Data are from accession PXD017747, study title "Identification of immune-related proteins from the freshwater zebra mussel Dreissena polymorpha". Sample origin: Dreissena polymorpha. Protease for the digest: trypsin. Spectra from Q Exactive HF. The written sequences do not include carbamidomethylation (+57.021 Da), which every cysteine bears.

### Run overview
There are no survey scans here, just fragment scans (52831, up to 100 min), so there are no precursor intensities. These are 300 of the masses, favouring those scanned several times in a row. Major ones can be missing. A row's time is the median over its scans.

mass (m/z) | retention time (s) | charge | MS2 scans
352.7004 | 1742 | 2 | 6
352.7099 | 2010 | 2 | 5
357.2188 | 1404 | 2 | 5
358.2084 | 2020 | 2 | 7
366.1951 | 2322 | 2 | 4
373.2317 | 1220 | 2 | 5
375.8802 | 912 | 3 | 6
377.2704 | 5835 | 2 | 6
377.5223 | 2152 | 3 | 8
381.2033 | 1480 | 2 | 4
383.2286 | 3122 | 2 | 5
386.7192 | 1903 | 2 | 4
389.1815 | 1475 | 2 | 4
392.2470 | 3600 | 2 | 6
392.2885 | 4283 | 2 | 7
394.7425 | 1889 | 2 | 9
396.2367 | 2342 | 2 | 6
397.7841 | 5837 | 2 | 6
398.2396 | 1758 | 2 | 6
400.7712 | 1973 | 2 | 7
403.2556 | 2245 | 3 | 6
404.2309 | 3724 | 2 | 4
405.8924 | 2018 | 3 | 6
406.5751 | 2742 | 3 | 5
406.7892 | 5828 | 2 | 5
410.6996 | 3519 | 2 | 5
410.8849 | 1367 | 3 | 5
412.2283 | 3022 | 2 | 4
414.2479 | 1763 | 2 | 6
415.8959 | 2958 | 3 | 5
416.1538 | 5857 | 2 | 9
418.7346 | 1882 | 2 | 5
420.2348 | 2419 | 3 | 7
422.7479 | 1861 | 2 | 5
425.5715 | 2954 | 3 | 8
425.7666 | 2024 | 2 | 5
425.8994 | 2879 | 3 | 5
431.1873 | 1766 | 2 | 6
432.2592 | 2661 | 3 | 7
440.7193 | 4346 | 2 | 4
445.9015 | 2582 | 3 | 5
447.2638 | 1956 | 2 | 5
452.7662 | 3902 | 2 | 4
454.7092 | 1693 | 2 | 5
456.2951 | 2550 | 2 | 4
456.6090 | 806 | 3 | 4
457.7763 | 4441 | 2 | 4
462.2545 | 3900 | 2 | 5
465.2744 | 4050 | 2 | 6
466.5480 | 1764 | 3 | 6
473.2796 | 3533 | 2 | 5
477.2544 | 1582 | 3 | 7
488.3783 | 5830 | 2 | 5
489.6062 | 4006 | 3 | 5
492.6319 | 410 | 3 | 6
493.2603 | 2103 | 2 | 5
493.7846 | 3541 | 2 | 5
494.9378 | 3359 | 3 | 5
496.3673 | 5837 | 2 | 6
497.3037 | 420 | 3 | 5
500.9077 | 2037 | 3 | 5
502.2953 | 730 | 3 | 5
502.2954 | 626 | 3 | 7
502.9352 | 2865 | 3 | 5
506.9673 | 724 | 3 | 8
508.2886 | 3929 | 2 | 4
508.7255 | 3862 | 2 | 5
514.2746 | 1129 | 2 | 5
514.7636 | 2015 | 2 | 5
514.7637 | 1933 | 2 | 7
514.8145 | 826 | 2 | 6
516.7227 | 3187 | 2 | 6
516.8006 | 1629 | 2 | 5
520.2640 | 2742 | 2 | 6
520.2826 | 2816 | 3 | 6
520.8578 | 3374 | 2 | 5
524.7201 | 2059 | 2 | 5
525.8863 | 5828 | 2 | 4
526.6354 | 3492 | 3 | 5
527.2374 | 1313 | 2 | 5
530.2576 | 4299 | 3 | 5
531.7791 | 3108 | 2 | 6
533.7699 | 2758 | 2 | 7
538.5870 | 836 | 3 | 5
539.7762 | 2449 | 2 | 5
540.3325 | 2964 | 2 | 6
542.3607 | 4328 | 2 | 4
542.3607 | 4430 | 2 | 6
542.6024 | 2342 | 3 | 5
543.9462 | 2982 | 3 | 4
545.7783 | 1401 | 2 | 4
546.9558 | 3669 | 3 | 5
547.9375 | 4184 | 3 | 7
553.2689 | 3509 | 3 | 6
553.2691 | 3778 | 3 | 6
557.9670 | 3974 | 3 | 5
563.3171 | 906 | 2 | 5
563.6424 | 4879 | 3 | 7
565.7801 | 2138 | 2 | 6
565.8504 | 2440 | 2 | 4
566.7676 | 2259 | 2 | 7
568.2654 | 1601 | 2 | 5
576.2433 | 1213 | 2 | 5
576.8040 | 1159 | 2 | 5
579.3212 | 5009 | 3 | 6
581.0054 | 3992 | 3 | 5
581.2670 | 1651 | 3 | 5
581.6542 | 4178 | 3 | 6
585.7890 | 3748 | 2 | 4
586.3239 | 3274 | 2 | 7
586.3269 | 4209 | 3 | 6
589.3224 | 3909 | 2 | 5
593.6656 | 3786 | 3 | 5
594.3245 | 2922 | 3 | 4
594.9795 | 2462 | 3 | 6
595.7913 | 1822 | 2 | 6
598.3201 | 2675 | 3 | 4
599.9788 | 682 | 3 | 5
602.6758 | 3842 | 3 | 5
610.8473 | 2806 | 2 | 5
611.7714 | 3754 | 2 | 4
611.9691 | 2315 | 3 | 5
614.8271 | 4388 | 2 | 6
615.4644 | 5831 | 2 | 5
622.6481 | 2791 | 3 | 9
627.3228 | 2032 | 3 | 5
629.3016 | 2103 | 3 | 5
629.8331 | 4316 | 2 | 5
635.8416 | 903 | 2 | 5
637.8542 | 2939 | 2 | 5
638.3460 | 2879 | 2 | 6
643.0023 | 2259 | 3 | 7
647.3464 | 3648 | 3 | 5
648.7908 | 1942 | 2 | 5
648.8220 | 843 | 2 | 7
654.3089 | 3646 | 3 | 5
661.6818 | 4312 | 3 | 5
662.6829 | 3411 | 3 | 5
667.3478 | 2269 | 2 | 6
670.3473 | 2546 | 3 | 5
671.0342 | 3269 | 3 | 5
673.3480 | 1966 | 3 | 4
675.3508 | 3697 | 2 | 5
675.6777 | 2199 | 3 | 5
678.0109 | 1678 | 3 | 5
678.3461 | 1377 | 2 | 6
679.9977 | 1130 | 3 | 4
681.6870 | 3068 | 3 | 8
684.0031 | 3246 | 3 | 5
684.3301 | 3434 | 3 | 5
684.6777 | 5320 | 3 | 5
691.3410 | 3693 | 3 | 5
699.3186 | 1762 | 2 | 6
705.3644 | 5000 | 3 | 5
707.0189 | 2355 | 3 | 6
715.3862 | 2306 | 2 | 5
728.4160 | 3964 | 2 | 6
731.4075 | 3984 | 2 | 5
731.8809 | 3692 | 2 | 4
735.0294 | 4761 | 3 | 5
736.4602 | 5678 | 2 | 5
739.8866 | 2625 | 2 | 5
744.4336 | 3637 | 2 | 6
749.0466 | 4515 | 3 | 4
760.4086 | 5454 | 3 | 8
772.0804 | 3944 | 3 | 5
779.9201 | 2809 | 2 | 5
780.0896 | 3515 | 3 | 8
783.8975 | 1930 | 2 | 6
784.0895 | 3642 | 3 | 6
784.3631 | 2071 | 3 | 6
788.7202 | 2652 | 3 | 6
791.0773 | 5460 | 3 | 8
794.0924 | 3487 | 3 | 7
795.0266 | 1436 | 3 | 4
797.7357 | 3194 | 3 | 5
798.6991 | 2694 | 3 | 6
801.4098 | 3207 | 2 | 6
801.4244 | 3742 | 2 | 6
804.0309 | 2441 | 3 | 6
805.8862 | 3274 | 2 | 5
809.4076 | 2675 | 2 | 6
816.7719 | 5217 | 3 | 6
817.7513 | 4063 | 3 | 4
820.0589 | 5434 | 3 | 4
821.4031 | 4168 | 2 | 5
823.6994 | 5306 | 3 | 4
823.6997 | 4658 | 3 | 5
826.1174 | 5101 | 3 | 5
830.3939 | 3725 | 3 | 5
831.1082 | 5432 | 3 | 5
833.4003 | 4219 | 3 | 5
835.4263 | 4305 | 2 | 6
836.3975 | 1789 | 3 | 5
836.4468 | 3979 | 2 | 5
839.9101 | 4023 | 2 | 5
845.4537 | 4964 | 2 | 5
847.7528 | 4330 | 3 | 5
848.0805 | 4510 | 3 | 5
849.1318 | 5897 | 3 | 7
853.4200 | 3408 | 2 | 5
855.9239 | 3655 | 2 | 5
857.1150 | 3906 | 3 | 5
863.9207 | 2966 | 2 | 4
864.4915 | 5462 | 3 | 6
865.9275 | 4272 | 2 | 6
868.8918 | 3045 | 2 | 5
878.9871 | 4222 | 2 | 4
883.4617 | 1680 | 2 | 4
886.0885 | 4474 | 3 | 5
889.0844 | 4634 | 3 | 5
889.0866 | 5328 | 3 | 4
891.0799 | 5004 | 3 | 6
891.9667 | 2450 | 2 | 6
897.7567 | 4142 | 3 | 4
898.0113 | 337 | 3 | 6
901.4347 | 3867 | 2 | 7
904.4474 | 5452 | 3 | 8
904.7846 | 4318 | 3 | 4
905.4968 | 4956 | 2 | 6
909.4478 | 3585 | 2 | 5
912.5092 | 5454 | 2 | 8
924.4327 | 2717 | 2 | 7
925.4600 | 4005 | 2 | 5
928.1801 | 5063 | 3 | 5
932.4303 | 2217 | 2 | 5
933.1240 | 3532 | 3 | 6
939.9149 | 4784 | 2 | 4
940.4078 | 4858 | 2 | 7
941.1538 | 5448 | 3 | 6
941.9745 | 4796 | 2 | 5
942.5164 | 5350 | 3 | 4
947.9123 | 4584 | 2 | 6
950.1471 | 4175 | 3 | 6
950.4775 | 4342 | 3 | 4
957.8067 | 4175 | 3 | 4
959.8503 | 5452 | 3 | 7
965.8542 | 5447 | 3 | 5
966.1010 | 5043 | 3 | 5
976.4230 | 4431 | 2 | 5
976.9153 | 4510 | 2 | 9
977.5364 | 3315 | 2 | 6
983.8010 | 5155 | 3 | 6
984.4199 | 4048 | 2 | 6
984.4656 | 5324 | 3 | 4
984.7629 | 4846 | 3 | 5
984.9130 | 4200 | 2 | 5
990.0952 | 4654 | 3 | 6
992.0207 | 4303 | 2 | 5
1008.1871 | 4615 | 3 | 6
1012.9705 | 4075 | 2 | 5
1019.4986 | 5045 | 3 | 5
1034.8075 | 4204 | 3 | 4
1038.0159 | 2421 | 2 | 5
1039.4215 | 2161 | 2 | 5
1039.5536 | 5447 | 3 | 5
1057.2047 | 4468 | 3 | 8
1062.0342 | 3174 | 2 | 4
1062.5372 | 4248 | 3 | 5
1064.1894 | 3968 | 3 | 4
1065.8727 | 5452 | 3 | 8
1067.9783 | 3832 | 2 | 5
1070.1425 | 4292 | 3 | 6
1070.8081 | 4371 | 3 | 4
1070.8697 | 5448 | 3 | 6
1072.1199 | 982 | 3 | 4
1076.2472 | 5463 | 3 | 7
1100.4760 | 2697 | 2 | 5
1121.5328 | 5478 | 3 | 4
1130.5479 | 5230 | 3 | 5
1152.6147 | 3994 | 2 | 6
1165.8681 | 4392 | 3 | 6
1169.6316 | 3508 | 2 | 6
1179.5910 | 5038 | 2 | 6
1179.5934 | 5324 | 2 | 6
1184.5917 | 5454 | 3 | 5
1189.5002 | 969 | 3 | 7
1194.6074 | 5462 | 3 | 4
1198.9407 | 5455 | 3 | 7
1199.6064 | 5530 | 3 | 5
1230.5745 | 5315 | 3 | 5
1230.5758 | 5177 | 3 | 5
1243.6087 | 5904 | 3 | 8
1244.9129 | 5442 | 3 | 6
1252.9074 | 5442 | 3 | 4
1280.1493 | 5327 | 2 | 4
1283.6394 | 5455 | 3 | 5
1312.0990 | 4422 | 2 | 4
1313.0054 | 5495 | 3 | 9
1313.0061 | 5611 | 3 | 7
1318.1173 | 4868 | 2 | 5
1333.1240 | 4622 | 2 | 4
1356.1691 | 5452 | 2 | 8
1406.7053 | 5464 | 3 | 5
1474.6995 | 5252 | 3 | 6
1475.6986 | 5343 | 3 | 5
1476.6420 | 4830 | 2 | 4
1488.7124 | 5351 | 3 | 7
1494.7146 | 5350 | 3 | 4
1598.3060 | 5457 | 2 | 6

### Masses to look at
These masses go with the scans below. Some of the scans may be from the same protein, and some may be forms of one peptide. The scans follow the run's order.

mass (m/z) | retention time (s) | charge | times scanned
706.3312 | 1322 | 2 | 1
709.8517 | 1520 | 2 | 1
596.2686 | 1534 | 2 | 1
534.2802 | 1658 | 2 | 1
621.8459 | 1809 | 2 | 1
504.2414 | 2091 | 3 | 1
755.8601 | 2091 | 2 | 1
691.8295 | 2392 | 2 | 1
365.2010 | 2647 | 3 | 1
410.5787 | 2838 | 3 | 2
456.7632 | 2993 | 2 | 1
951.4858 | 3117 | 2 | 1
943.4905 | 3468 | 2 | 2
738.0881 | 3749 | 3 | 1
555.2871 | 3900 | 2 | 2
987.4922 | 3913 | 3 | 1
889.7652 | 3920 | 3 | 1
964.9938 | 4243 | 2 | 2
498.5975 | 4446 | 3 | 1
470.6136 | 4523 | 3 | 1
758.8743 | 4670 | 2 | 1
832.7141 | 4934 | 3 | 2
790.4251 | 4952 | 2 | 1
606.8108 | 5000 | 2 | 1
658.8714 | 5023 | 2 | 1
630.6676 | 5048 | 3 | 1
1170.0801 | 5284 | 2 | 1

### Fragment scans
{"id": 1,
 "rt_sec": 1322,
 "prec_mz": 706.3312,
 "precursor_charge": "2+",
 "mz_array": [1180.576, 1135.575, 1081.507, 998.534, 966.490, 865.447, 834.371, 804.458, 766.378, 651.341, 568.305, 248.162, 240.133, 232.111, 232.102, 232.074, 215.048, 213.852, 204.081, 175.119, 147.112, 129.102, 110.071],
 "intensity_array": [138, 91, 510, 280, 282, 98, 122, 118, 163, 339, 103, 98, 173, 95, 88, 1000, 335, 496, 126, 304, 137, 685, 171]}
Peak labels: 129.10 is y1-H2O; 147.11 is y1; 204.08 is a2; 232.07 is b2; 248.16 is y2; 651.34 is y6; 766.38 is y7; 865.45 is y8; 966.49 is y9; 1081.51 is y10; 1180.58 is y11
Top hit: ACVDTVDSGKMTK
Estimated probability: 0.99
Protein: Isocitrate dehydrogenase [NADP] (DPMN_020982, A0A9D4NM55)

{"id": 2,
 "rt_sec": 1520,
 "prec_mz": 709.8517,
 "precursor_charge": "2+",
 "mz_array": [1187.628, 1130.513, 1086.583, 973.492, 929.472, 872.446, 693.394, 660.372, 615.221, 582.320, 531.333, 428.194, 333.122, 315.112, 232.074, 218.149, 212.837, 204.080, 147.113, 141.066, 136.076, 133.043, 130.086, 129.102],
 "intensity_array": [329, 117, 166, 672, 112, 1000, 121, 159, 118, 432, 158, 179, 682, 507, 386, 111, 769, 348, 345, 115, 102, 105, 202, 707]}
Peak labels: 129.10 is y1-H2O; 130.09 is y1-NH3; 133.04 is a1; 147.11 is y1; 204.08 is a2; 232.07 is b2; 315.11 is b3-H2O; 333.12 is b3; 428.19 is b4-H2O; 531.33 is y4; 660.37 is y5; 872.45 is y7; 973.49 is y8; 1086.58 is y9; 1187.63 is y10
Top hit: CATITPDEERVK
Estimated probability: 0.99
Protein: Isocitrate dehydrogenase [NADP] (DPMN_020982, A0A9D4NM55)

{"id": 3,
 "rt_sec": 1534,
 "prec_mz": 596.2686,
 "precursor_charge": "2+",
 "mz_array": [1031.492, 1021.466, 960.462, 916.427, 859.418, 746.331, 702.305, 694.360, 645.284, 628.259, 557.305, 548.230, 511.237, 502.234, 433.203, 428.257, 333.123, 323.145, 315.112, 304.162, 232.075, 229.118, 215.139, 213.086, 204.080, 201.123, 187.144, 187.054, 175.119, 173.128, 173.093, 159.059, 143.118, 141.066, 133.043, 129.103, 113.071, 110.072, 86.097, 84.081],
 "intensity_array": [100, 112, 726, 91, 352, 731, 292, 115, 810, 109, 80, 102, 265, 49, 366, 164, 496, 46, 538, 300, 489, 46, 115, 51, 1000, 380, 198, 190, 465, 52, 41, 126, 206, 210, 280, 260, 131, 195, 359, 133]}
Relative to scan 2, the neutral mass is about 227.17 Da lighter. Shared peaks include scan 2's b2 and b3. Moved by the same mass: that scan's y4 to 304.16 (y2 here), y5 to 433.20 (y3 here), y7 to 645.28 (y5 here), y8 to 746.33 (y6 here), y9 to 859.42 (y7 here).
Peak labels: 86.10 is Imm-L/I; 133.04 is a1; 173.09 is internal AT; 175.12 is y1; 187.14 is internal TI-CO; 204.08 is a2; 213.09 is internal PD; 215.14 is internal TI; 232.08 is b2; 304.16 is y2; 315.11 is b3-H2O; 323.15 is y5(2+); 333.12 is b3; 433.20 is y3; 548.23 is y4; 628.26 is y5-NH3; 645.28 is y5; 746.33 is y6; 859.42 is y7; 960.46 is y8; 1031.49 is y9
Top hit: CATITPDEER
Estimated probability: 0.99
Protein: Isocitrate dehydrogenase [NADP] (DPMN_020982, A0A9D4NM55)

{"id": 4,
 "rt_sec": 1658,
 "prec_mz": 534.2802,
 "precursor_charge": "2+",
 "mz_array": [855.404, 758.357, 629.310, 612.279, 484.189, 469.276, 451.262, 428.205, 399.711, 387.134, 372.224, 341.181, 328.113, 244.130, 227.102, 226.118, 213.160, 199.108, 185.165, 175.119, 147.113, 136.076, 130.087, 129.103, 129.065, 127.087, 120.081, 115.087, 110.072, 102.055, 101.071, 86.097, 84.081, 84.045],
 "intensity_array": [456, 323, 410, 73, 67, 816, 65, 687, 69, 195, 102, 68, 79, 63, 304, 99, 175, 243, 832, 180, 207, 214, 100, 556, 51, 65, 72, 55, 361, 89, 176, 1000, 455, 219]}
Peak labels: 84.05 is Imm-E-H2O; 84.08 is Imm-K-NH3; 86.10 is Imm-L/I; 101.07 is Imm-Q; 102.06 is Imm-E; 129.10 is y1-H2O; 130.09 is y1-NH3; 147.11 is y1; 185.17 is a2; 199.11 is internal PE-CO; 213.16 is b2; 226.12 is internal PQ; 227.10 is internal PE; 372.22 is y3; 387.13 is internal PEC; 428.21 is y7(2+); 469.28 is y4; 484.19 is internal PECP; 612.28 is y5-NH3; 629.31 is y5; 758.36 is y6; 855.40 is y7
Top hit: VLPECPPQK
Estimated probability: 0.99
Protein: Src kinase-associated phosphoprotein 2 (DPMN_081584, A0A9D3Y668)

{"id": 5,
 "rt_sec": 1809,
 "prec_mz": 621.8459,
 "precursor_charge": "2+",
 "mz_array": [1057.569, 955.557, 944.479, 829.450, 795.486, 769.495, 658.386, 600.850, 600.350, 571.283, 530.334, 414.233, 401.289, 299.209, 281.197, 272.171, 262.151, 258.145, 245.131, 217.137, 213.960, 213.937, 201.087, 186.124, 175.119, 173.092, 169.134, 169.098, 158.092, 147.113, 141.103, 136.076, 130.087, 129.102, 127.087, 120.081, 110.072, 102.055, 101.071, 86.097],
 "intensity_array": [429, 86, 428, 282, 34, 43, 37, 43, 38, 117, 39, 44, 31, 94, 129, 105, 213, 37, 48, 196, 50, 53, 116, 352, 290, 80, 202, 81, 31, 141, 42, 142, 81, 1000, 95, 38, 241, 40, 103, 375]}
Peak labels: 86.10 is Imm-L/I; 101.07 is Imm-Q; 102.06 is Imm-E; 158.09 is y1-NH3; 169.10 is b2-NH3; 175.12 is y1; 186.12 is b2; 281.20 is b3-H2O; 299.21 is b3; 401.29 is y3; 414.23 is b4; 530.33 is y4; 658.39 is y5; 829.45 is y7; 944.48 is y8; 1057.57 is y9
Top hit: GKLDGNQELIR
Estimated probability: 0.99
Protein: Isocitrate dehydrogenase [NADP] (DPMN_020982, A0A9D4NM55)

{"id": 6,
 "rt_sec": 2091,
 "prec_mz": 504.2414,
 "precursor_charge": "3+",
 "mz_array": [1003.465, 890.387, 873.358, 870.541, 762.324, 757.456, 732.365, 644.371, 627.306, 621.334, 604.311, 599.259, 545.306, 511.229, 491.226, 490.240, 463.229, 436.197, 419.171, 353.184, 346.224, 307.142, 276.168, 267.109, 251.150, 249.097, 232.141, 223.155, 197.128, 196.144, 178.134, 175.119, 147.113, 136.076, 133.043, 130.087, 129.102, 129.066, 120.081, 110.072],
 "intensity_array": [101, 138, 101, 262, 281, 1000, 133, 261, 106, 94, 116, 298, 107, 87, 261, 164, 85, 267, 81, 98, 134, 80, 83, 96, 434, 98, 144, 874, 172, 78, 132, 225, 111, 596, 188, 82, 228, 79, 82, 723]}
Peak labels: 110.07 is Imm-H; 133.04 is Imm-C(cam); 136.08 is Imm-Y; 175.12 is y1; 249.10 is internal EH-H2O; 267.11 is internal EH; 276.17 is y2; 353.18 is b3-H2O; 419.17 is y3-NH3; 436.20 is y3; 490.24 is b4-H2O; 491.23 is b4-NH3; 599.26 is y4; 604.31 is b5-NH3; 621.33 is b5; 732.37 is b6-NH3; 762.32 is y5; 873.36 is y6-NH3; 890.39 is y6; 1003.47 is y7
Top hit: QIEHLQYYCTR
Estimated probability: 0.99
Protein: Uncharacterized protein (DPMN_129771, A0A9D4H3B7)
Likely co-fragmented peptide: HIIVLAEGR, 2+, precursor 504.30. Ions: 232.14 is y2; 251.15 is b2; 545.31 is y5; 644.37 is y6; 757.46 is y7; 870.54 is y8

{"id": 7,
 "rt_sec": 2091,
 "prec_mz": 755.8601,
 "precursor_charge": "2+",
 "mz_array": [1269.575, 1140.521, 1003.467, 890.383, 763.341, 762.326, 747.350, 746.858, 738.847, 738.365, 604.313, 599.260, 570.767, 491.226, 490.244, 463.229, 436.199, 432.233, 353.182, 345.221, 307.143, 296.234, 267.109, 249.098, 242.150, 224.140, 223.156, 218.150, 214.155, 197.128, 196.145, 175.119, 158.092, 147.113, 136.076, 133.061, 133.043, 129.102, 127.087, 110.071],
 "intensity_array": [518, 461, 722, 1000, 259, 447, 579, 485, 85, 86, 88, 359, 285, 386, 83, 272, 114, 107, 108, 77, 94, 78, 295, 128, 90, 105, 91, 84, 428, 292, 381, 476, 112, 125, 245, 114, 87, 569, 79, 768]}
The same neutral mass as scan 6, in a different charge state and at about the same time. Recurring here: scan 6's y1, y3, y4, y5, y6 and y7.
Peak labels: 110.07 is Imm-H; 133.04 is Imm-C(cam); 136.08 is Imm-Y; 158.09 is y1-NH3; 175.12 is y1; 214.16 is a2; 224.14 is b2-H2O; 242.15 is b2; 249.10 is internal EH-H2O; 267.11 is internal EH; 353.18 is b3-H2O; 436.20 is y3; 490.24 is b4-H2O; 491.23 is b4-NH3; 570.77 is y8(2+); 599.26 is y4; 604.31 is b5-NH3; 746.86 is p-H2O(2+); 747.35 is p-NH3(2+); 762.33 is y5; 890.38 is y6; 1003.47 is y7; 1140.52 is y8; 1269.58 is y9
Top hit: QIEHLQYYCTR
Estimated probability: 0.99
Protein: Uncharacterized protein (DPMN_129771, A0A9D4H3B7)

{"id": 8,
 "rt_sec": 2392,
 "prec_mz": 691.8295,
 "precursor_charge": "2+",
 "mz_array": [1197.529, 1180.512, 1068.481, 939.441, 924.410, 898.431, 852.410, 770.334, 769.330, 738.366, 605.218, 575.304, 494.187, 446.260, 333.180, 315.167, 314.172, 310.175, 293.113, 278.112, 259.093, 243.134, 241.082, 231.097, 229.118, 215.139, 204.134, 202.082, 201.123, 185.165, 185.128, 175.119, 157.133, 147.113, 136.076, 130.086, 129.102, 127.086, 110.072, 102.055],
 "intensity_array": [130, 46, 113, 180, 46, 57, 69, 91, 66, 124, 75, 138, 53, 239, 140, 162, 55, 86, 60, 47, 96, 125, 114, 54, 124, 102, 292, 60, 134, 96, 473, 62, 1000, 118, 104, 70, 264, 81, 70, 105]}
Peak labels: nothing assigned
Top hit: none found

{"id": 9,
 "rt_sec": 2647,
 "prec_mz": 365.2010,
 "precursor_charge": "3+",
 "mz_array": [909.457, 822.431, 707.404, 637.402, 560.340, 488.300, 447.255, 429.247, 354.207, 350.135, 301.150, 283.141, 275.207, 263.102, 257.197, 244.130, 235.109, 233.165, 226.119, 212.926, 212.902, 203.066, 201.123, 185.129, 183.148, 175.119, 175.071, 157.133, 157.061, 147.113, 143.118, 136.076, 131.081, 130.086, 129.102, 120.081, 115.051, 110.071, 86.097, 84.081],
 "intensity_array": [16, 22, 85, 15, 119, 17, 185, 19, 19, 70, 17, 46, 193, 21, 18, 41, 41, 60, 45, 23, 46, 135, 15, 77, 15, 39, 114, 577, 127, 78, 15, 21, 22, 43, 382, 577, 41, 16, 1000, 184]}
Peak labels: 84.08 is Imm-K-NH3; 86.10 is Imm-L/I; 120.08 is Imm-F; 129.10 is y1-H2O; 130.09 is y1-NH3; 147.11 is y1; 157.13 is a2; 175.07 is internal SD-CO; 185.13 is b2; 201.12 is internal IS; 203.07 is internal SD; 235.11 is internal DF-CO; 244.13 is internal DK; 257.20 is y2-H2O; 263.10 is internal DF; 275.21 is y2; 301.15 is internal GDK; 350.14 is internal SDF; 354.21 is y6(2+); 429.25 is y4-H2O; 447.26 is y4; 560.34 is y5; 707.40 is y6; 822.43 is y7; 909.46 is y8
Top hit: AISDFLGDKK
Estimated probability: 0.99
Protein: Uncharacterized protein (DPMN_072684, A0A9D4BXR6)

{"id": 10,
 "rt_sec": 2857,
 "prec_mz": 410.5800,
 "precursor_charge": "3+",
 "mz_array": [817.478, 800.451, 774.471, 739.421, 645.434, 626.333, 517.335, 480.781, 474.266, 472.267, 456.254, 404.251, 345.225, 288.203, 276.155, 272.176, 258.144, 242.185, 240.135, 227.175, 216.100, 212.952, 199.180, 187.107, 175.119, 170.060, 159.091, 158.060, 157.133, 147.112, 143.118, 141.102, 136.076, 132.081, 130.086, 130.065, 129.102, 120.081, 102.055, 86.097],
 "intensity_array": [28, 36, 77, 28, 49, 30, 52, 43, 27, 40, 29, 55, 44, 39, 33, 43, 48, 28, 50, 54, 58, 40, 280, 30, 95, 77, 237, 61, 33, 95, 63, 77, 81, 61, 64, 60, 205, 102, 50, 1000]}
Peak labels: nothing assigned
Top hit: unassigned

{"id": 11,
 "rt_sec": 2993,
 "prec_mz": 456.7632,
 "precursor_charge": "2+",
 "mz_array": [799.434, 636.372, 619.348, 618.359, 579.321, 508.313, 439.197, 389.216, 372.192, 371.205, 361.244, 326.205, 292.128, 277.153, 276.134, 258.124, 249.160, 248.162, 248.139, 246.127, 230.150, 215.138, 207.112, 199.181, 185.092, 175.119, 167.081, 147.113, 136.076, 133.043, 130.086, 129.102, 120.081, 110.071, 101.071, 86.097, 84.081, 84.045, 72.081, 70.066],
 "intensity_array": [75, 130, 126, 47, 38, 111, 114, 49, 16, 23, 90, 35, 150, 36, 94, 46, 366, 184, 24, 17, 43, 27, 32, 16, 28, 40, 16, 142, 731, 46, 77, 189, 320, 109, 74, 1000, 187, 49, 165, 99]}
Peak labels: 84.05 is Imm-Q-NH3; 84.08 is Imm-K-NH3; 86.10 is Imm-L/I; 101.07 is Imm-Q; 120.08 is Imm-F; 129.10 is y1-H2O; 130.09 is y1-NH3; 136.08 is Imm-Y; 147.11 is y1; 215.14 is internal IT; 230.15 is y2-H2O; 248.14 is internal QF-CO; 248.16 is y2; 249.16 is a2; 276.13 is internal QF; 277.15 is b2; 292.13 is internal YQ; 361.24 is y3; 389.22 is internal QFI; 439.20 is internal YQF; 508.31 is y4; 618.36 is y5-H2O; 619.35 is y5-NH3; 636.37 is y5; 799.43 is y6
Top hit: LYQFITK
Estimated probability: 0.99
Protein: Src kinase-associated phosphoprotein 2 (DPMN_081584, A0A9D3Y668)

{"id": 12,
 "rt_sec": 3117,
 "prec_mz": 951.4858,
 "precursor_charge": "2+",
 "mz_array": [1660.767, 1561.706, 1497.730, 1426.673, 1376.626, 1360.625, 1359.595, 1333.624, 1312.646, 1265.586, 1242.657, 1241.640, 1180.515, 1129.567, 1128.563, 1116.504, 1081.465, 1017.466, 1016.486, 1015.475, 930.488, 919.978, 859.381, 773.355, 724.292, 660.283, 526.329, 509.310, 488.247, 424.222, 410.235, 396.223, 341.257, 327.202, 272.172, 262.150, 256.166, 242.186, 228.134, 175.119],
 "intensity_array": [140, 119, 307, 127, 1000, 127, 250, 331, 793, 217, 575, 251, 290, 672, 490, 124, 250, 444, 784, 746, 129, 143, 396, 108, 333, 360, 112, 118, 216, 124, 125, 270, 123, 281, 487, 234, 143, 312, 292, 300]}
Peak labels: 175.12 is y1; 242.19 is b2; 341.26 is b3; 488.25 is y4-CH4SO; 509.31 is b5-NH3; 526.33 is b5; 724.29 is y6; 1081.47 is y9; 1180.52 is y10; 1359.60 is y12-NH3; 1376.63 is y12; 1426.67 is y13-CH4SO; 1561.71 is y14; 1660.77 is y15
Top hit: IKVANPVVELDGDEM[Oxidation]TR
Estimated probability: 0.90
Protein: Isocitrate dehydrogenase [NADP] (DPMN_020982, A0A9D4NM55)

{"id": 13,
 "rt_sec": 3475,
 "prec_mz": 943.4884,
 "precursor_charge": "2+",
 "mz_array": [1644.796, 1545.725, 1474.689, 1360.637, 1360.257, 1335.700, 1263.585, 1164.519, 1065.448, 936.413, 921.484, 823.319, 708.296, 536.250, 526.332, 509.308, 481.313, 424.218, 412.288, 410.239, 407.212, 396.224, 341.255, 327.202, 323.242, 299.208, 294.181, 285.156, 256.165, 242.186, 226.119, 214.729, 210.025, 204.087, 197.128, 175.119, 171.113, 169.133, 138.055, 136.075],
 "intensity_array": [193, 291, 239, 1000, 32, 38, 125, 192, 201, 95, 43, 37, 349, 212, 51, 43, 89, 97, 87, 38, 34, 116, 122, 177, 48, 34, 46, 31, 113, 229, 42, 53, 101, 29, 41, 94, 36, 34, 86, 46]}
Against scan 12, this peptide measures about 15.99 Da lighter. The peaks in common include that scan's b2, b3, b5 and y1. Moved by the same mass: that scan's y6 to 708.30, y9 to 1065.45, y10 to 1164.52, y12 to 1360.64, y14 to 1545.73.
Peak labels: 169.13 is internal PV-CO; 171.11 is internal VA; 175.12 is y1; 197.13 is internal PV; 242.19 is b2; 285.16 is internal VAN; 299.21 is internal KVA; 323.24 is b3-H2O; 341.26 is b3; 407.21 is y3; 410.24 is internal NPVV; 412.29 is b4; 509.31 is b5-NH3; 526.33 is b5; 536.25 is y4; 708.30 is y6; 823.32 is y7; 936.41 is y8; 1065.45 is y9; 1164.52 is y10; 1263.59 is y11; 1360.64 is y12; 1474.69 is y13; 1545.73 is y14; 1644.80 is y15
Top hit: IKVANPVVELDGDEMTR
Estimated probability: 0.99
Protein: Isocitrate dehydrogenase [NADP] (DPMN_020982, A0A9D4NM55)

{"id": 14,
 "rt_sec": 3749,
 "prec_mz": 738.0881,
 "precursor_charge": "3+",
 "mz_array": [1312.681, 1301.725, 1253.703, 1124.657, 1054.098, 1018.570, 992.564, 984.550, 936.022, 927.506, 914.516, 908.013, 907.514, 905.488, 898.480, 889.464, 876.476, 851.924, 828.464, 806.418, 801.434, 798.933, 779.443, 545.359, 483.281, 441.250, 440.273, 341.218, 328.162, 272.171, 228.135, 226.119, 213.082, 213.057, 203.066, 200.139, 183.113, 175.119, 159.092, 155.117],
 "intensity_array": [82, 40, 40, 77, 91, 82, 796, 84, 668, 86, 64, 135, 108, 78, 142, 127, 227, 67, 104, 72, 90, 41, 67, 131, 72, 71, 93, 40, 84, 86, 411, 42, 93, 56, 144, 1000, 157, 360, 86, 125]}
Peak labels: 175.12 is y1; 200.14 is a2; 228.14 is b2; 272.17 is y2; 341.22 is b3; 801.43 is y6; 828.46 is y13(2+); 905.49 is b16-NH3(2+); 907.51 is y15(2+); 908.01 is y15(2+) M+1; 914.52 is y7; 927.51 is y16-NH3(2+); 936.02 is y16(2+); 992.56 is y17(2+); 1124.66 is y9; 1253.70 is y10
Top hit: NILGGTVFREPIICQKIPR via the M+1 peak
Estimated probability: 0.99
Protein: Isocitrate dehydrogenase [NADP] (DPMN_020982, A0A9D4NM55)

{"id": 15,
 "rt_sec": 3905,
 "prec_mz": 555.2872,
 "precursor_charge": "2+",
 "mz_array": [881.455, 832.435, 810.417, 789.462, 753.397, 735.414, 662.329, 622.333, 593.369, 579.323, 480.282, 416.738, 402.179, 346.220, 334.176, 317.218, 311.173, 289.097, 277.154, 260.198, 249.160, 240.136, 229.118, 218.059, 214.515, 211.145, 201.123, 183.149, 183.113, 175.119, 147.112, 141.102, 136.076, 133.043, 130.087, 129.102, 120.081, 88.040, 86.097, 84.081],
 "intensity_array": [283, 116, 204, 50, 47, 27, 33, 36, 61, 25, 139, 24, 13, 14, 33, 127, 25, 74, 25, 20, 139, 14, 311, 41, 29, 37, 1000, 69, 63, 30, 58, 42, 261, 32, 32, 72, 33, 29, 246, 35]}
Peak labels: 84.08 is Imm-K-NH3; 86.10 is Imm-L/I; 88.04 is a1; 129.10 is y1-H2O; 130.09 is y1-NH3; 133.04 is Imm-C(cam); 136.08 is Imm-Y; 147.11 is y1; 201.12 is a2; 218.06 is internal GC; 229.12 is b2; 249.16 is internal IY-CO; 260.20 is y2; 277.15 is internal IY; 289.10 is internal AGC; 317.22 is y3; 334.18 is internal IYG; 402.18 is internal LAGC; 480.28 is y4; 593.37 is y5; 753.40 is y6; 810.42 is y7; 881.46 is y8
Top hit: DLAGCIYGLK
Estimated probability: 0.99
Protein: Isocitrate dehydrogenase [NADP] (DPMN_020982, A0A9D4NM55)

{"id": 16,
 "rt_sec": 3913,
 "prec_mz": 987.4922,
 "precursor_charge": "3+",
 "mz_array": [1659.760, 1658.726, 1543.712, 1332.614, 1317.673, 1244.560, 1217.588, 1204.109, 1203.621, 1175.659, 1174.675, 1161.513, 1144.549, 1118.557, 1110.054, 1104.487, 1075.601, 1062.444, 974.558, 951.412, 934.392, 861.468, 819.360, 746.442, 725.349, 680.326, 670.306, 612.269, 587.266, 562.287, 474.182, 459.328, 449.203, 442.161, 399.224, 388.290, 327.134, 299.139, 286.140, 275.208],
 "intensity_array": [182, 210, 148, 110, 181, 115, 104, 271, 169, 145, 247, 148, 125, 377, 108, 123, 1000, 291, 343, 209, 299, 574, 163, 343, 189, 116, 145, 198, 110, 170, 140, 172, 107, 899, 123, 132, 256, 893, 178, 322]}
Peak labels: 275.21 is y2; 286.14 is internal DLG; 299.14 is a2; 327.13 is b2; 388.29 is y3; 399.22 is internal DLGL; 442.16 is b3; 449.20 is internal YDLG; 459.33 is y4; 562.29 is b9-H2O(2+); 612.27 is b5; 725.35 is b6; 746.44 is y7; 861.47 is y8; 974.56 is y9; 1075.60 is y10; 1110.05 is y20-NH3(2+); 1118.56 is y20(2+); 1174.68 is y11; 1203.62 is y22(2+); 1317.67 is y24(2+); 1543.71 is b13; 1658.73 is b14
Top hit: YYDLGLPYRDATDDQVTIDSAEAIKK
Estimated probability: 0.99
Protein: Isocitrate dehydrogenase [NADP] (DPMN_020982, A0A9D4NM55)

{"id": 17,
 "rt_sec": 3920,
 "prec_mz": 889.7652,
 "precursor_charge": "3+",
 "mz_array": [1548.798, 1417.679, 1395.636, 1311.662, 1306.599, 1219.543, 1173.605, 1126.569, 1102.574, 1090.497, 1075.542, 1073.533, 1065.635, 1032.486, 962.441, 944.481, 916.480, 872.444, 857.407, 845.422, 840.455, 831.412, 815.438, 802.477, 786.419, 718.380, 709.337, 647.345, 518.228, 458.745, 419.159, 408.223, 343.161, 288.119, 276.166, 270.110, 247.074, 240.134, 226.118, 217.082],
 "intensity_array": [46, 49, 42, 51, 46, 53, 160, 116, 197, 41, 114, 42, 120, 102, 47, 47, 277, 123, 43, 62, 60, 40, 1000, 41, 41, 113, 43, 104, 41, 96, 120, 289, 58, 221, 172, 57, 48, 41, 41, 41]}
Peak labels: 217.08 is internal TD; 226.12 is internal PAG; 247.07 is internal DM; 270.11 is b3-H2O; 276.17 is y2; 288.12 is b3; 408.22 is y8(2+); 419.16 is b4; 458.75 is y9(2+); 518.23 is b5; 647.35 is y6; 718.38 is y7; 815.44 is y8; 916.48 is y9; 944.48 is y18(2+); 1075.54 is y20(2+); 1102.57 is y10; 1173.61 is y11; 1395.64 is b13; 1548.80 is y14
Top hit: ATDMVFDGPGKFEVAWTPAGGKETR
Estimated probability: 0.99
Protein: Isocitrate dehydrogenase [NADP] (DPMN_020982, A0A9D4NM55)

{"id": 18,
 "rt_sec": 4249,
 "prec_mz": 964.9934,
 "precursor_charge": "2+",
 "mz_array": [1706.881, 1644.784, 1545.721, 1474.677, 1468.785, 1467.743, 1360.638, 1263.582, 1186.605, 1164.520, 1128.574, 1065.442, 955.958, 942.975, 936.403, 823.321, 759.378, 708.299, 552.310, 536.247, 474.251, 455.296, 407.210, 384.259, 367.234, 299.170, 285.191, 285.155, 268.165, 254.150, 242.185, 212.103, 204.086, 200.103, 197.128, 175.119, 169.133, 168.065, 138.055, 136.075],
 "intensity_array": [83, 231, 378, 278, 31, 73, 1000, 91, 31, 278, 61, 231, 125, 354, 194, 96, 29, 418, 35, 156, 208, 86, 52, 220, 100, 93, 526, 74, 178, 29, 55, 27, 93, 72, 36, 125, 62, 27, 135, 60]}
Relative to scan 13, this peptide measures about 43.01 Da heavier. The peaks in common include scan 13's y8, y9, y10, y11, y12, y13, y14 and y15. Moved by the same mass: that scan's b2 to 285.19, b3 to 384.26, b4 to 455.30.
Peak labels: 169.13 is internal PV-CO; 175.12 is y1; 197.13 is internal PV; 212.10 is internal NP; 268.17 is b2-NH3; 285.16 is internal VAN; 285.19 is b2; 367.23 is b3-NH3; 384.26 is b3; 407.21 is y3; 455.30 is b4; 536.25 is y4; 552.31 is b5-NH3; 708.30 is y6; 823.32 is y7; 936.40 is y8; 1065.44 is y9; 1164.52 is y10; 1263.58 is y11; 1360.64 is y12; 1474.68 is y13; 1545.72 is y14; 1644.78 is y15
Top hit: IK[Carbamyl]VANPVVELDGDEMTR
Estimated probability: 0.80
Lower-ranked matches: [Carbamyl]-IKVANPVVELDGDEMTR [0.05]
Protein: Isocitrate dehydrogenase [NADP] (DPMN_020982, A0A9D4NM55)

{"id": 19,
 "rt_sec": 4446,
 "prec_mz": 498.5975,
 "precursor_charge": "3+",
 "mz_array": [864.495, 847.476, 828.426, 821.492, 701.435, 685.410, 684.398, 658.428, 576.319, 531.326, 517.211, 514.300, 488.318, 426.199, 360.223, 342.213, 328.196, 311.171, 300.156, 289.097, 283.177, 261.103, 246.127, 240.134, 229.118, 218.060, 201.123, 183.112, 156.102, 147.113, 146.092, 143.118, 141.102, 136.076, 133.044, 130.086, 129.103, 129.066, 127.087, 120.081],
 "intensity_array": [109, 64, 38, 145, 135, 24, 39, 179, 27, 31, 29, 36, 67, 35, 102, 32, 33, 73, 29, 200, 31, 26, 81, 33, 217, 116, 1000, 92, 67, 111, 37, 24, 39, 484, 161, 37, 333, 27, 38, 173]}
Against scan 15, this peptide measures about 384.21 Da heavier. Shared peaks include that scan's b2 and y1. Moved by the same mass: scan 15's y3 to 701.44 (y6 here), y4 to 864.50 (y7 here).
Peak labels: 129.07 is internal AG; 129.10 is y1-H2O; 130.09 is y1-NH3; 133.04 is Imm-C(cam); 136.08 is Imm-Y; 147.11 is y1; 201.12 is a2; 218.06 is internal GC; 229.12 is b2; 289.10 is internal AGC; 300.16 is b3; 342.21 is y3-H2O; 360.22 is y3; 514.30 is y4-NH3; 517.21 is b5; 531.33 is y4; 684.40 is y6-NH3; 701.44 is y6; 847.48 is y7-NH3; 864.50 is y7
Top hit: DLAGCIYGLK[Carbamyl]NVK
Estimated probability: 0.90
Protein: Isocitrate dehydrogenase [NADP] (DPMN_020982, A0A9D4NM55)

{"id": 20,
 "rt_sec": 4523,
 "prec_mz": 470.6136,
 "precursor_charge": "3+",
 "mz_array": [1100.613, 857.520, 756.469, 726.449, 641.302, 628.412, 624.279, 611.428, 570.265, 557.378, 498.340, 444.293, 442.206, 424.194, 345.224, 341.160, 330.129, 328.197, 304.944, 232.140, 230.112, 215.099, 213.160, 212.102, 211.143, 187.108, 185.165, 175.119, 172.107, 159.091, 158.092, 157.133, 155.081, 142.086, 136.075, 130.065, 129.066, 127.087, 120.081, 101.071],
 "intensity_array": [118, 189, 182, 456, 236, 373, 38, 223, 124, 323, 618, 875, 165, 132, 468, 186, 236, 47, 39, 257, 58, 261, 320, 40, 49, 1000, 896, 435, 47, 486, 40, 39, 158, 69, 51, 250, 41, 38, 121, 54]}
Peak labels: 101.07 is Imm-Q; 127.09 is internal PG-CO; 155.08 is internal PG; 158.09 is y1-NH3; 159.09 is Imm-W; 175.12 is y1; 185.17 is a2; 212.10 is internal TQ-H2O; 213.16 is b2; 230.11 is internal TQ; 232.14 is y2; 328.20 is y3-NH3; 341.16 is internal PGW; 345.22 is y3; 442.21 is internal PGWT; 444.29 is y4; 557.38 is y5; 570.27 is internal PGWTQ; 628.41 is y6; 641.30 is internal PGWTQA; 756.47 is y7; 857.52 is y8; 1100.61 is y10
Top hit: LVPGWTQAIVIGR
Estimated probability: 0.99
Protein: Isocitrate dehydrogenase [NADP] (DPMN_020982, A0A9D4NM55)

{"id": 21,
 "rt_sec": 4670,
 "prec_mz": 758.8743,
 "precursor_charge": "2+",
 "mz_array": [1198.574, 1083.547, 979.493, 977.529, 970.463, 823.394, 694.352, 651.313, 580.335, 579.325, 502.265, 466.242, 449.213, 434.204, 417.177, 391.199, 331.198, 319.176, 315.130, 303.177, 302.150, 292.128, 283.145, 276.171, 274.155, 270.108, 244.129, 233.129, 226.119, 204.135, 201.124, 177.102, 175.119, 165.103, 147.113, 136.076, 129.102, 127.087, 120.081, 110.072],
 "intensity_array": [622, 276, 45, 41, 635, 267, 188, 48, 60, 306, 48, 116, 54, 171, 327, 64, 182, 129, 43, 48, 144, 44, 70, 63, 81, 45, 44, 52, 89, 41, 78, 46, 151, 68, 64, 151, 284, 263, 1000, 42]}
Peak labels: 120.08 is Imm-F; 136.08 is Imm-Y; 175.12 is y1; 292.13 is internal YQ; 302.15 is b2-NH3; 303.18 is y2; 319.18 is b2; 417.18 is b3-NH3; 434.20 is b3; 449.21 is y3-NH3; 466.24 is y3; 579.33 is y4; 694.35 is b5; 823.39 is b6; 970.46 is y7; 1083.55 is y8; 1198.57 is y9
Top hit: FK[Carbamyl]DIFEDIYQR
Estimated probability: 0.85
Lower-ranked matches: [Carbamyl]-FKDIFEDIYQR [0.05]
Protein: Isocitrate dehydrogenase [NADP] (DPMN_020982, A0A9D4NM55)

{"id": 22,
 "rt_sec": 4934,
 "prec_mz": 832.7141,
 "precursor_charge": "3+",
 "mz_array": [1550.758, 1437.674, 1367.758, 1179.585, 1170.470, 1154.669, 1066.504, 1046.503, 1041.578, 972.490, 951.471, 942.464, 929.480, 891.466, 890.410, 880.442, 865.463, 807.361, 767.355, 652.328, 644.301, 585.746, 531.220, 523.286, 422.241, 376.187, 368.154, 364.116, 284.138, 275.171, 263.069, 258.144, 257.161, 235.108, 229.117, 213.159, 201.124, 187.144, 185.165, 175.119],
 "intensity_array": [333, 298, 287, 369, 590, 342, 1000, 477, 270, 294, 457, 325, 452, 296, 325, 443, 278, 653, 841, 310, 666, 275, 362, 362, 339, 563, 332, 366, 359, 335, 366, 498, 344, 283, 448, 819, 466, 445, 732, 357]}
Peak labels: 201.12 is internal LD-CO; 229.12 is internal LD; 257.16 is y2-H2O; 258.14 is y2-NH3; 263.07 is internal M[Oxidation]D; 275.17 is y2; 364.12 is internal TM[Oxidation]D; 368.15 is b3; 376.19 is internal DFL; 422.24 is y3; 523.29 is y4; 531.22 is b4; 585.75 is b9(2+); 644.30 is b5; 652.33 is y5; 767.36 is y6; 807.36 is b6; 880.44 is y7; 890.41 is b7-H2O; 951.47 is y8; 1066.50 is y9; 1170.47 is b9; 1179.59 is y10
Top hit: TEHYLYTM[Oxidation]DFLDAIDETFQK
Estimated probability: 0.99
Protein: Isocitrate dehydrogenase [NADP] (DPMN_020982, A0A9D4NM55)

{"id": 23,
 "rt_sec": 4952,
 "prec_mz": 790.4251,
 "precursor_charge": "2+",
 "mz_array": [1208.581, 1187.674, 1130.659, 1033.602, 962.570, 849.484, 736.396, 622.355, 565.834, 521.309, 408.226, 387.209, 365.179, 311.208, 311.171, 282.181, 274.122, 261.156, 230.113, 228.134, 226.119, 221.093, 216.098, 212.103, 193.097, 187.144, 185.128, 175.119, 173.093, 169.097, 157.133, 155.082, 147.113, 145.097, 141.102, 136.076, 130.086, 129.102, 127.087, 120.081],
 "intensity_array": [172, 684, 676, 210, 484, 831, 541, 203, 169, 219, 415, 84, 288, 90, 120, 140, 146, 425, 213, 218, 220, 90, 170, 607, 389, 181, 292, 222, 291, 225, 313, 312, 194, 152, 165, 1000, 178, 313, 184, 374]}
Peak labels: 120.08 is Imm-F; 129.10 is y1-H2O; 130.09 is y1-NH3; 136.08 is Imm-Y; 141.10 is internal PA-CO; 145.10 is a2; 147.11 is y1; 155.08 is b2-H2O; 157.13 is internal AL-CO; 169.10 is internal PA; 173.09 is b2; 185.13 is internal AL; 193.10 is internal GY-CO; 212.10 is b3-H2O; 216.10 is internal NT; 221.09 is internal GY; 226.12 is internal GPA; 228.13 is internal LN; 230.11 is b3; 261.16 is y3; 282.18 is internal PAL; 408.23 is y4; 521.31 is y5; 565.83 is y11(2+); 622.36 is y6; 736.40 is y7; 849.48 is y8; 962.57 is y9; 1033.60 is y10; 1130.66 is y11; 1187.67 is y12
Top hit: ATGYGPALLNTLFGGK
Estimated probability: 0.99
Protein: Cytosol aminopeptidase domain-containing protein (DPMN_170265, A0A9D4DXI0)

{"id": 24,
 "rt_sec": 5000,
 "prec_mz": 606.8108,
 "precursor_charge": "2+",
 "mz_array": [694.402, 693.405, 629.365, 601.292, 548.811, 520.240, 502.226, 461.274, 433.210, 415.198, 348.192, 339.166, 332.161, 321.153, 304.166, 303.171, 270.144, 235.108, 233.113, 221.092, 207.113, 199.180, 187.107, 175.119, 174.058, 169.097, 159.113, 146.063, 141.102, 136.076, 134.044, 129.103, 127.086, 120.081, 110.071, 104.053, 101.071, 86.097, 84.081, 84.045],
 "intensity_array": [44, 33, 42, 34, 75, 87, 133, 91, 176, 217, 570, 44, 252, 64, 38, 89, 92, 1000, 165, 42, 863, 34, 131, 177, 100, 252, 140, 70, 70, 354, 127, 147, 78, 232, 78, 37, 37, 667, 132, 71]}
Peak labels: 86.10 is Imm-L/I; 120.08 is Imm-F; 134.04 is y1; 136.08 is Imm-Y; 141.10 is internal PA-CO; 159.11 is internal SV-CO; 169.10 is internal PA; 187.11 is internal SV; 207.11 is a2; 233.11 is y2; 235.11 is b2; 332.16 is internal PAY; 348.19 is b3; 433.21 is internal PAYT; 461.27 is b4; 520.24 is internal PAYTS; 629.37 is b6
Top hit: SFLLPAYTSVD
Estimated probability: 0.99
Protein: Src kinase-associated phosphoprotein 2 (DPMN_081584, A0A9D3Y668)

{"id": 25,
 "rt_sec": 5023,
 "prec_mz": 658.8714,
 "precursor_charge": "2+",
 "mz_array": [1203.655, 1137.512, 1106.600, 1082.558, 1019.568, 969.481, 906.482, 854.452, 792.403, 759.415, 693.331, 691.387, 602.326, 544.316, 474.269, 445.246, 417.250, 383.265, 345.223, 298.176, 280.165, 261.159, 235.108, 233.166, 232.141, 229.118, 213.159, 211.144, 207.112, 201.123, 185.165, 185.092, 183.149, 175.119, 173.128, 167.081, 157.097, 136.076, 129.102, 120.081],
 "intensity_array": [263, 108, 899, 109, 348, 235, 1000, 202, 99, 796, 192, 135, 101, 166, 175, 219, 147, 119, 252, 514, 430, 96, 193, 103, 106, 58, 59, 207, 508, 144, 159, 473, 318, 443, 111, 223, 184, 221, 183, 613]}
Peak labels: 120.08 is Imm-F; 157.10 is internal PS-CO; 167.08 is internal PS-H2O; 173.13 is internal SL-CO; 175.12 is y1; 183.15 is a2; 185.09 is internal PS; 201.12 is internal SL; 211.14 is b2; 232.14 is y2; 233.17 is internal LF-CO; 261.16 is internal LF; 280.17 is b3-H2O; 298.18 is b3; 345.22 is y3; 445.25 is internal PSLF; 474.27 is y4; 544.32 is internal PSLFV; 602.33 is y10(2+); 759.42 is y6; 906.48 is y7; 1019.57 is y8; 1106.60 is y9; 1203.66 is y10
Top hit: LPSLFVWEIGR
Estimated probability: 0.99
Protein: Uncharacterized protein (DPMN_072684, A0A9D4BXR6)

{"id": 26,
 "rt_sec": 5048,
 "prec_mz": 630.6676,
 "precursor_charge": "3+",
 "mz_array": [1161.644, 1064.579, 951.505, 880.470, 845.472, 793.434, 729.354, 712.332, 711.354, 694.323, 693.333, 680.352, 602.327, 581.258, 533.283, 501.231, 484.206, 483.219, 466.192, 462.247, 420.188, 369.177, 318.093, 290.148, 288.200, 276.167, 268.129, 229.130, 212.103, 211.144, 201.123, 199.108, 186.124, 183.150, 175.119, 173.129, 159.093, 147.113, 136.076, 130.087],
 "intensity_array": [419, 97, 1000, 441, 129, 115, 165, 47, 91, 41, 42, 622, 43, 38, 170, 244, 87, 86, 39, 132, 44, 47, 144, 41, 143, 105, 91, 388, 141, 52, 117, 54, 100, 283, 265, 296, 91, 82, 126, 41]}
Peak labels: 159.09 is Imm-W; 173.13 is internal SI-CO; 175.12 is y1; 183.15 is internal PI-CO; 199.11 is internal PT; 201.12 is internal SI; 211.14 is internal PI; 212.10 is b2-NH3; 229.13 is b2; 276.17 is y2; 462.25 is y3; 501.23 is internal PTSTN; 533.28 is y4; 680.35 is y5; 712.33 is b7-NH3; 729.35 is b7; 793.43 is y6; 880.47 is y7; 951.51 is y8; 1161.64 is y10
Top hit: GK[Carbamyl]PTSTNPIASIFAWTR
Estimated probability: 0.75
Lower-ranked matches: [Carbamyl]-GKPTSTNPIASIFAWTR [0.10]
Protein: Isocitrate dehydrogenase [NADP] (DPMN_020982, A0A9D4NM55)

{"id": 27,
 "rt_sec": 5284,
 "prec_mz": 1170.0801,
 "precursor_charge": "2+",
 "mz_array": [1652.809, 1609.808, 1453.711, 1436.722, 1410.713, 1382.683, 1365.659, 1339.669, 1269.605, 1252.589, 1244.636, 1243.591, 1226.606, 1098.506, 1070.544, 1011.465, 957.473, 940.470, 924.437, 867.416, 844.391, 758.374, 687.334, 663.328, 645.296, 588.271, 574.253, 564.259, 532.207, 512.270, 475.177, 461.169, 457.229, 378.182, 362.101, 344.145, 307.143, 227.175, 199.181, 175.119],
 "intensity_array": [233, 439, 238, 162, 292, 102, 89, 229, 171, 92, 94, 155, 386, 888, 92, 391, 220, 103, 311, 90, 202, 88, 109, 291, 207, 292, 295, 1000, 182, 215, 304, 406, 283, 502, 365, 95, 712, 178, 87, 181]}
Peak labels: 199.18 is a2; 227.18 is b2; 307.14 is y2; 344.15 is internal IDD; 362.10 is internal DDM; 378.18 is y3; 457.23 is b4; 461.17 is internal DDMV; 564.26 is y4; 588.27 is b5; 663.33 is y5; 687.33 is b6; 758.37 is b7; 867.42 is y7; 924.44 is y8; 957.47 is b9; 1011.47 is y9; 1070.54 is b10; 1098.51 is y10; 1252.59 is y11-NH3; 1269.61 is y11; 1365.66 is y12-NH3; 1382.68 is y12; 1453.71 is y13; 1652.81 is y15
Top hit: LIDDMVAQALK[Carbamyl]SSGGFVWACK
Estimated probability: 0.90
Protein: Isocitrate dehydrogenase [NADP] (DPMN_020982, A0A9D4NM55)

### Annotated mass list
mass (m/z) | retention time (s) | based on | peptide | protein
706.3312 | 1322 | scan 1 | ACVDTVDSGKMTK | Isocitrate dehydrogenase [NADP] (A0A9D4NM55)
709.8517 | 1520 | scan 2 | CATITPDEERVK | Isocitrate dehydrogenase [NADP] (A0A9D4NM55)
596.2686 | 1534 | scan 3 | CATITPDEER | Isocitrate dehydrogenase [NADP] (A0A9D4NM55)
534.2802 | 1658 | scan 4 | VLPECPPQK | Src kinase-associated phosphoprotein 2 (A0A9D3Y668)
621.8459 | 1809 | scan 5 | GKLDGNQELIR | Isocitrate dehydrogenase [NADP] (A0A9D4NM55)
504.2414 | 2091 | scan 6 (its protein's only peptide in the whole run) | QIEHLQYYCTR | Uncharacterized protein (A0A9D4H3B7) (rests on one peptide)
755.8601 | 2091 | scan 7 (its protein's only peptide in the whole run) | QIEHLQYYCTR | Uncharacterized protein (A0A9D4H3B7) (rests on one peptide)
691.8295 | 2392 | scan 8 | unassigned | -
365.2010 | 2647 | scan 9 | AISDFLGDKK | Uncharacterized protein (A0A9D4BXR6)
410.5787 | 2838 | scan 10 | unassigned | -
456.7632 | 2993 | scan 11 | LYQFITK | Src kinase-associated phosphoprotein 2 (A0A9D3Y668)
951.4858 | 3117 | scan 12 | IKVANPVVELDGDEM[Oxidation]TR | Isocitrate dehydrogenase [NADP] (A0A9D4NM55)
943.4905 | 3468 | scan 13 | IKVANPVVELDGDEMTR | Isocitrate dehydrogenase [NADP] (A0A9D4NM55)
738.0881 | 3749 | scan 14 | NILGGTVFREPIICQKIPR via the M+1 peak | Isocitrate dehydrogenase [NADP] (A0A9D4NM55)
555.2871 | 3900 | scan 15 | DLAGCIYGLK | Isocitrate dehydrogenase [NADP] (A0A9D4NM55)
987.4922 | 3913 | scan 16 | YYDLGLPYRDATDDQVTIDSAEAIKK | Isocitrate dehydrogenase [NADP] (A0A9D4NM55)
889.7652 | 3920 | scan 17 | ATDMVFDGPGKFEVAWTPAGGKETR | Isocitrate dehydrogenase [NADP] (A0A9D4NM55)
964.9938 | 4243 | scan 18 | IK[Carbamyl]VANPVVELDGDEMTR (site uncertain) | Isocitrate dehydrogenase [NADP] (A0A9D4NM55)
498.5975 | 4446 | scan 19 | DLAGCIYGLK[Carbamyl]NVK | Isocitrate dehydrogenase [NADP] (A0A9D4NM55)
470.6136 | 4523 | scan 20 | LVPGWTQAIVIGR | Isocitrate dehydrogenase [NADP] (A0A9D4NM55)
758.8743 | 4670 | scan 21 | FK[Carbamyl]DIFEDIYQR (site uncertain) | Isocitrate dehydrogenase [NADP] (A0A9D4NM55)
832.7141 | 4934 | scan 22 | TEHYLYTM[Oxidation]DFLDAIDETFQK | Isocitrate dehydrogenase [NADP] (A0A9D4NM55)
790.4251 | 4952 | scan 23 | ATGYGPALLNTLFGGK | Cytosol aminopeptidase domain-containing protein (A0A9D4DXI0)
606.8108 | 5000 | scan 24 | SFLLPAYTSVD | Src kinase-associated phosphoprotein 2 (A0A9D3Y668)
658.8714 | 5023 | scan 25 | LPSLFVWEIGR | Uncharacterized protein (A0A9D4BXR6)
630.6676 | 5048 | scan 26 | GK[Carbamyl]PTSTNPIASIFAWTR (site uncertain) | Isocitrate dehydrogenase [NADP] (A0A9D4NM55)
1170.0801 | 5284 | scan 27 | LIDDMVAQALK[Carbamyl]SSGGFVWACK | Isocitrate dehydrogenase [NADP] (A0A9D4NM55)

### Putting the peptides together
- Scans 1, 2, 3, 5, 12, 13, 14, 15, 16, 17, 18, 19, 20, 21, 22, 26 and 27: 15 peptides of Isocitrate dehydrogenase [NADP] (DPMN_020982, A0A9D4NM55). These scans cover residues 42-58, 79-104, 111-122, 139-170, 179-203, 260-270, 287-307, 359-375, 381-391 and 399-444 of its 448 residues.
- Scans 4, 11 and 24: 3 peptides of Src kinase-associated phosphoprotein 2 (DPMN_081584, A0A9D3Y668). These scans cover residues 185-191, 337-345 and 413-423 of its 423 residues.
- Scans 9 and 25: 2 peptides of Uncharacterized protein (DPMN_072684, A0A9D4BXR6). These scans cover residues 150-160 and 189-198 of its 269 residues.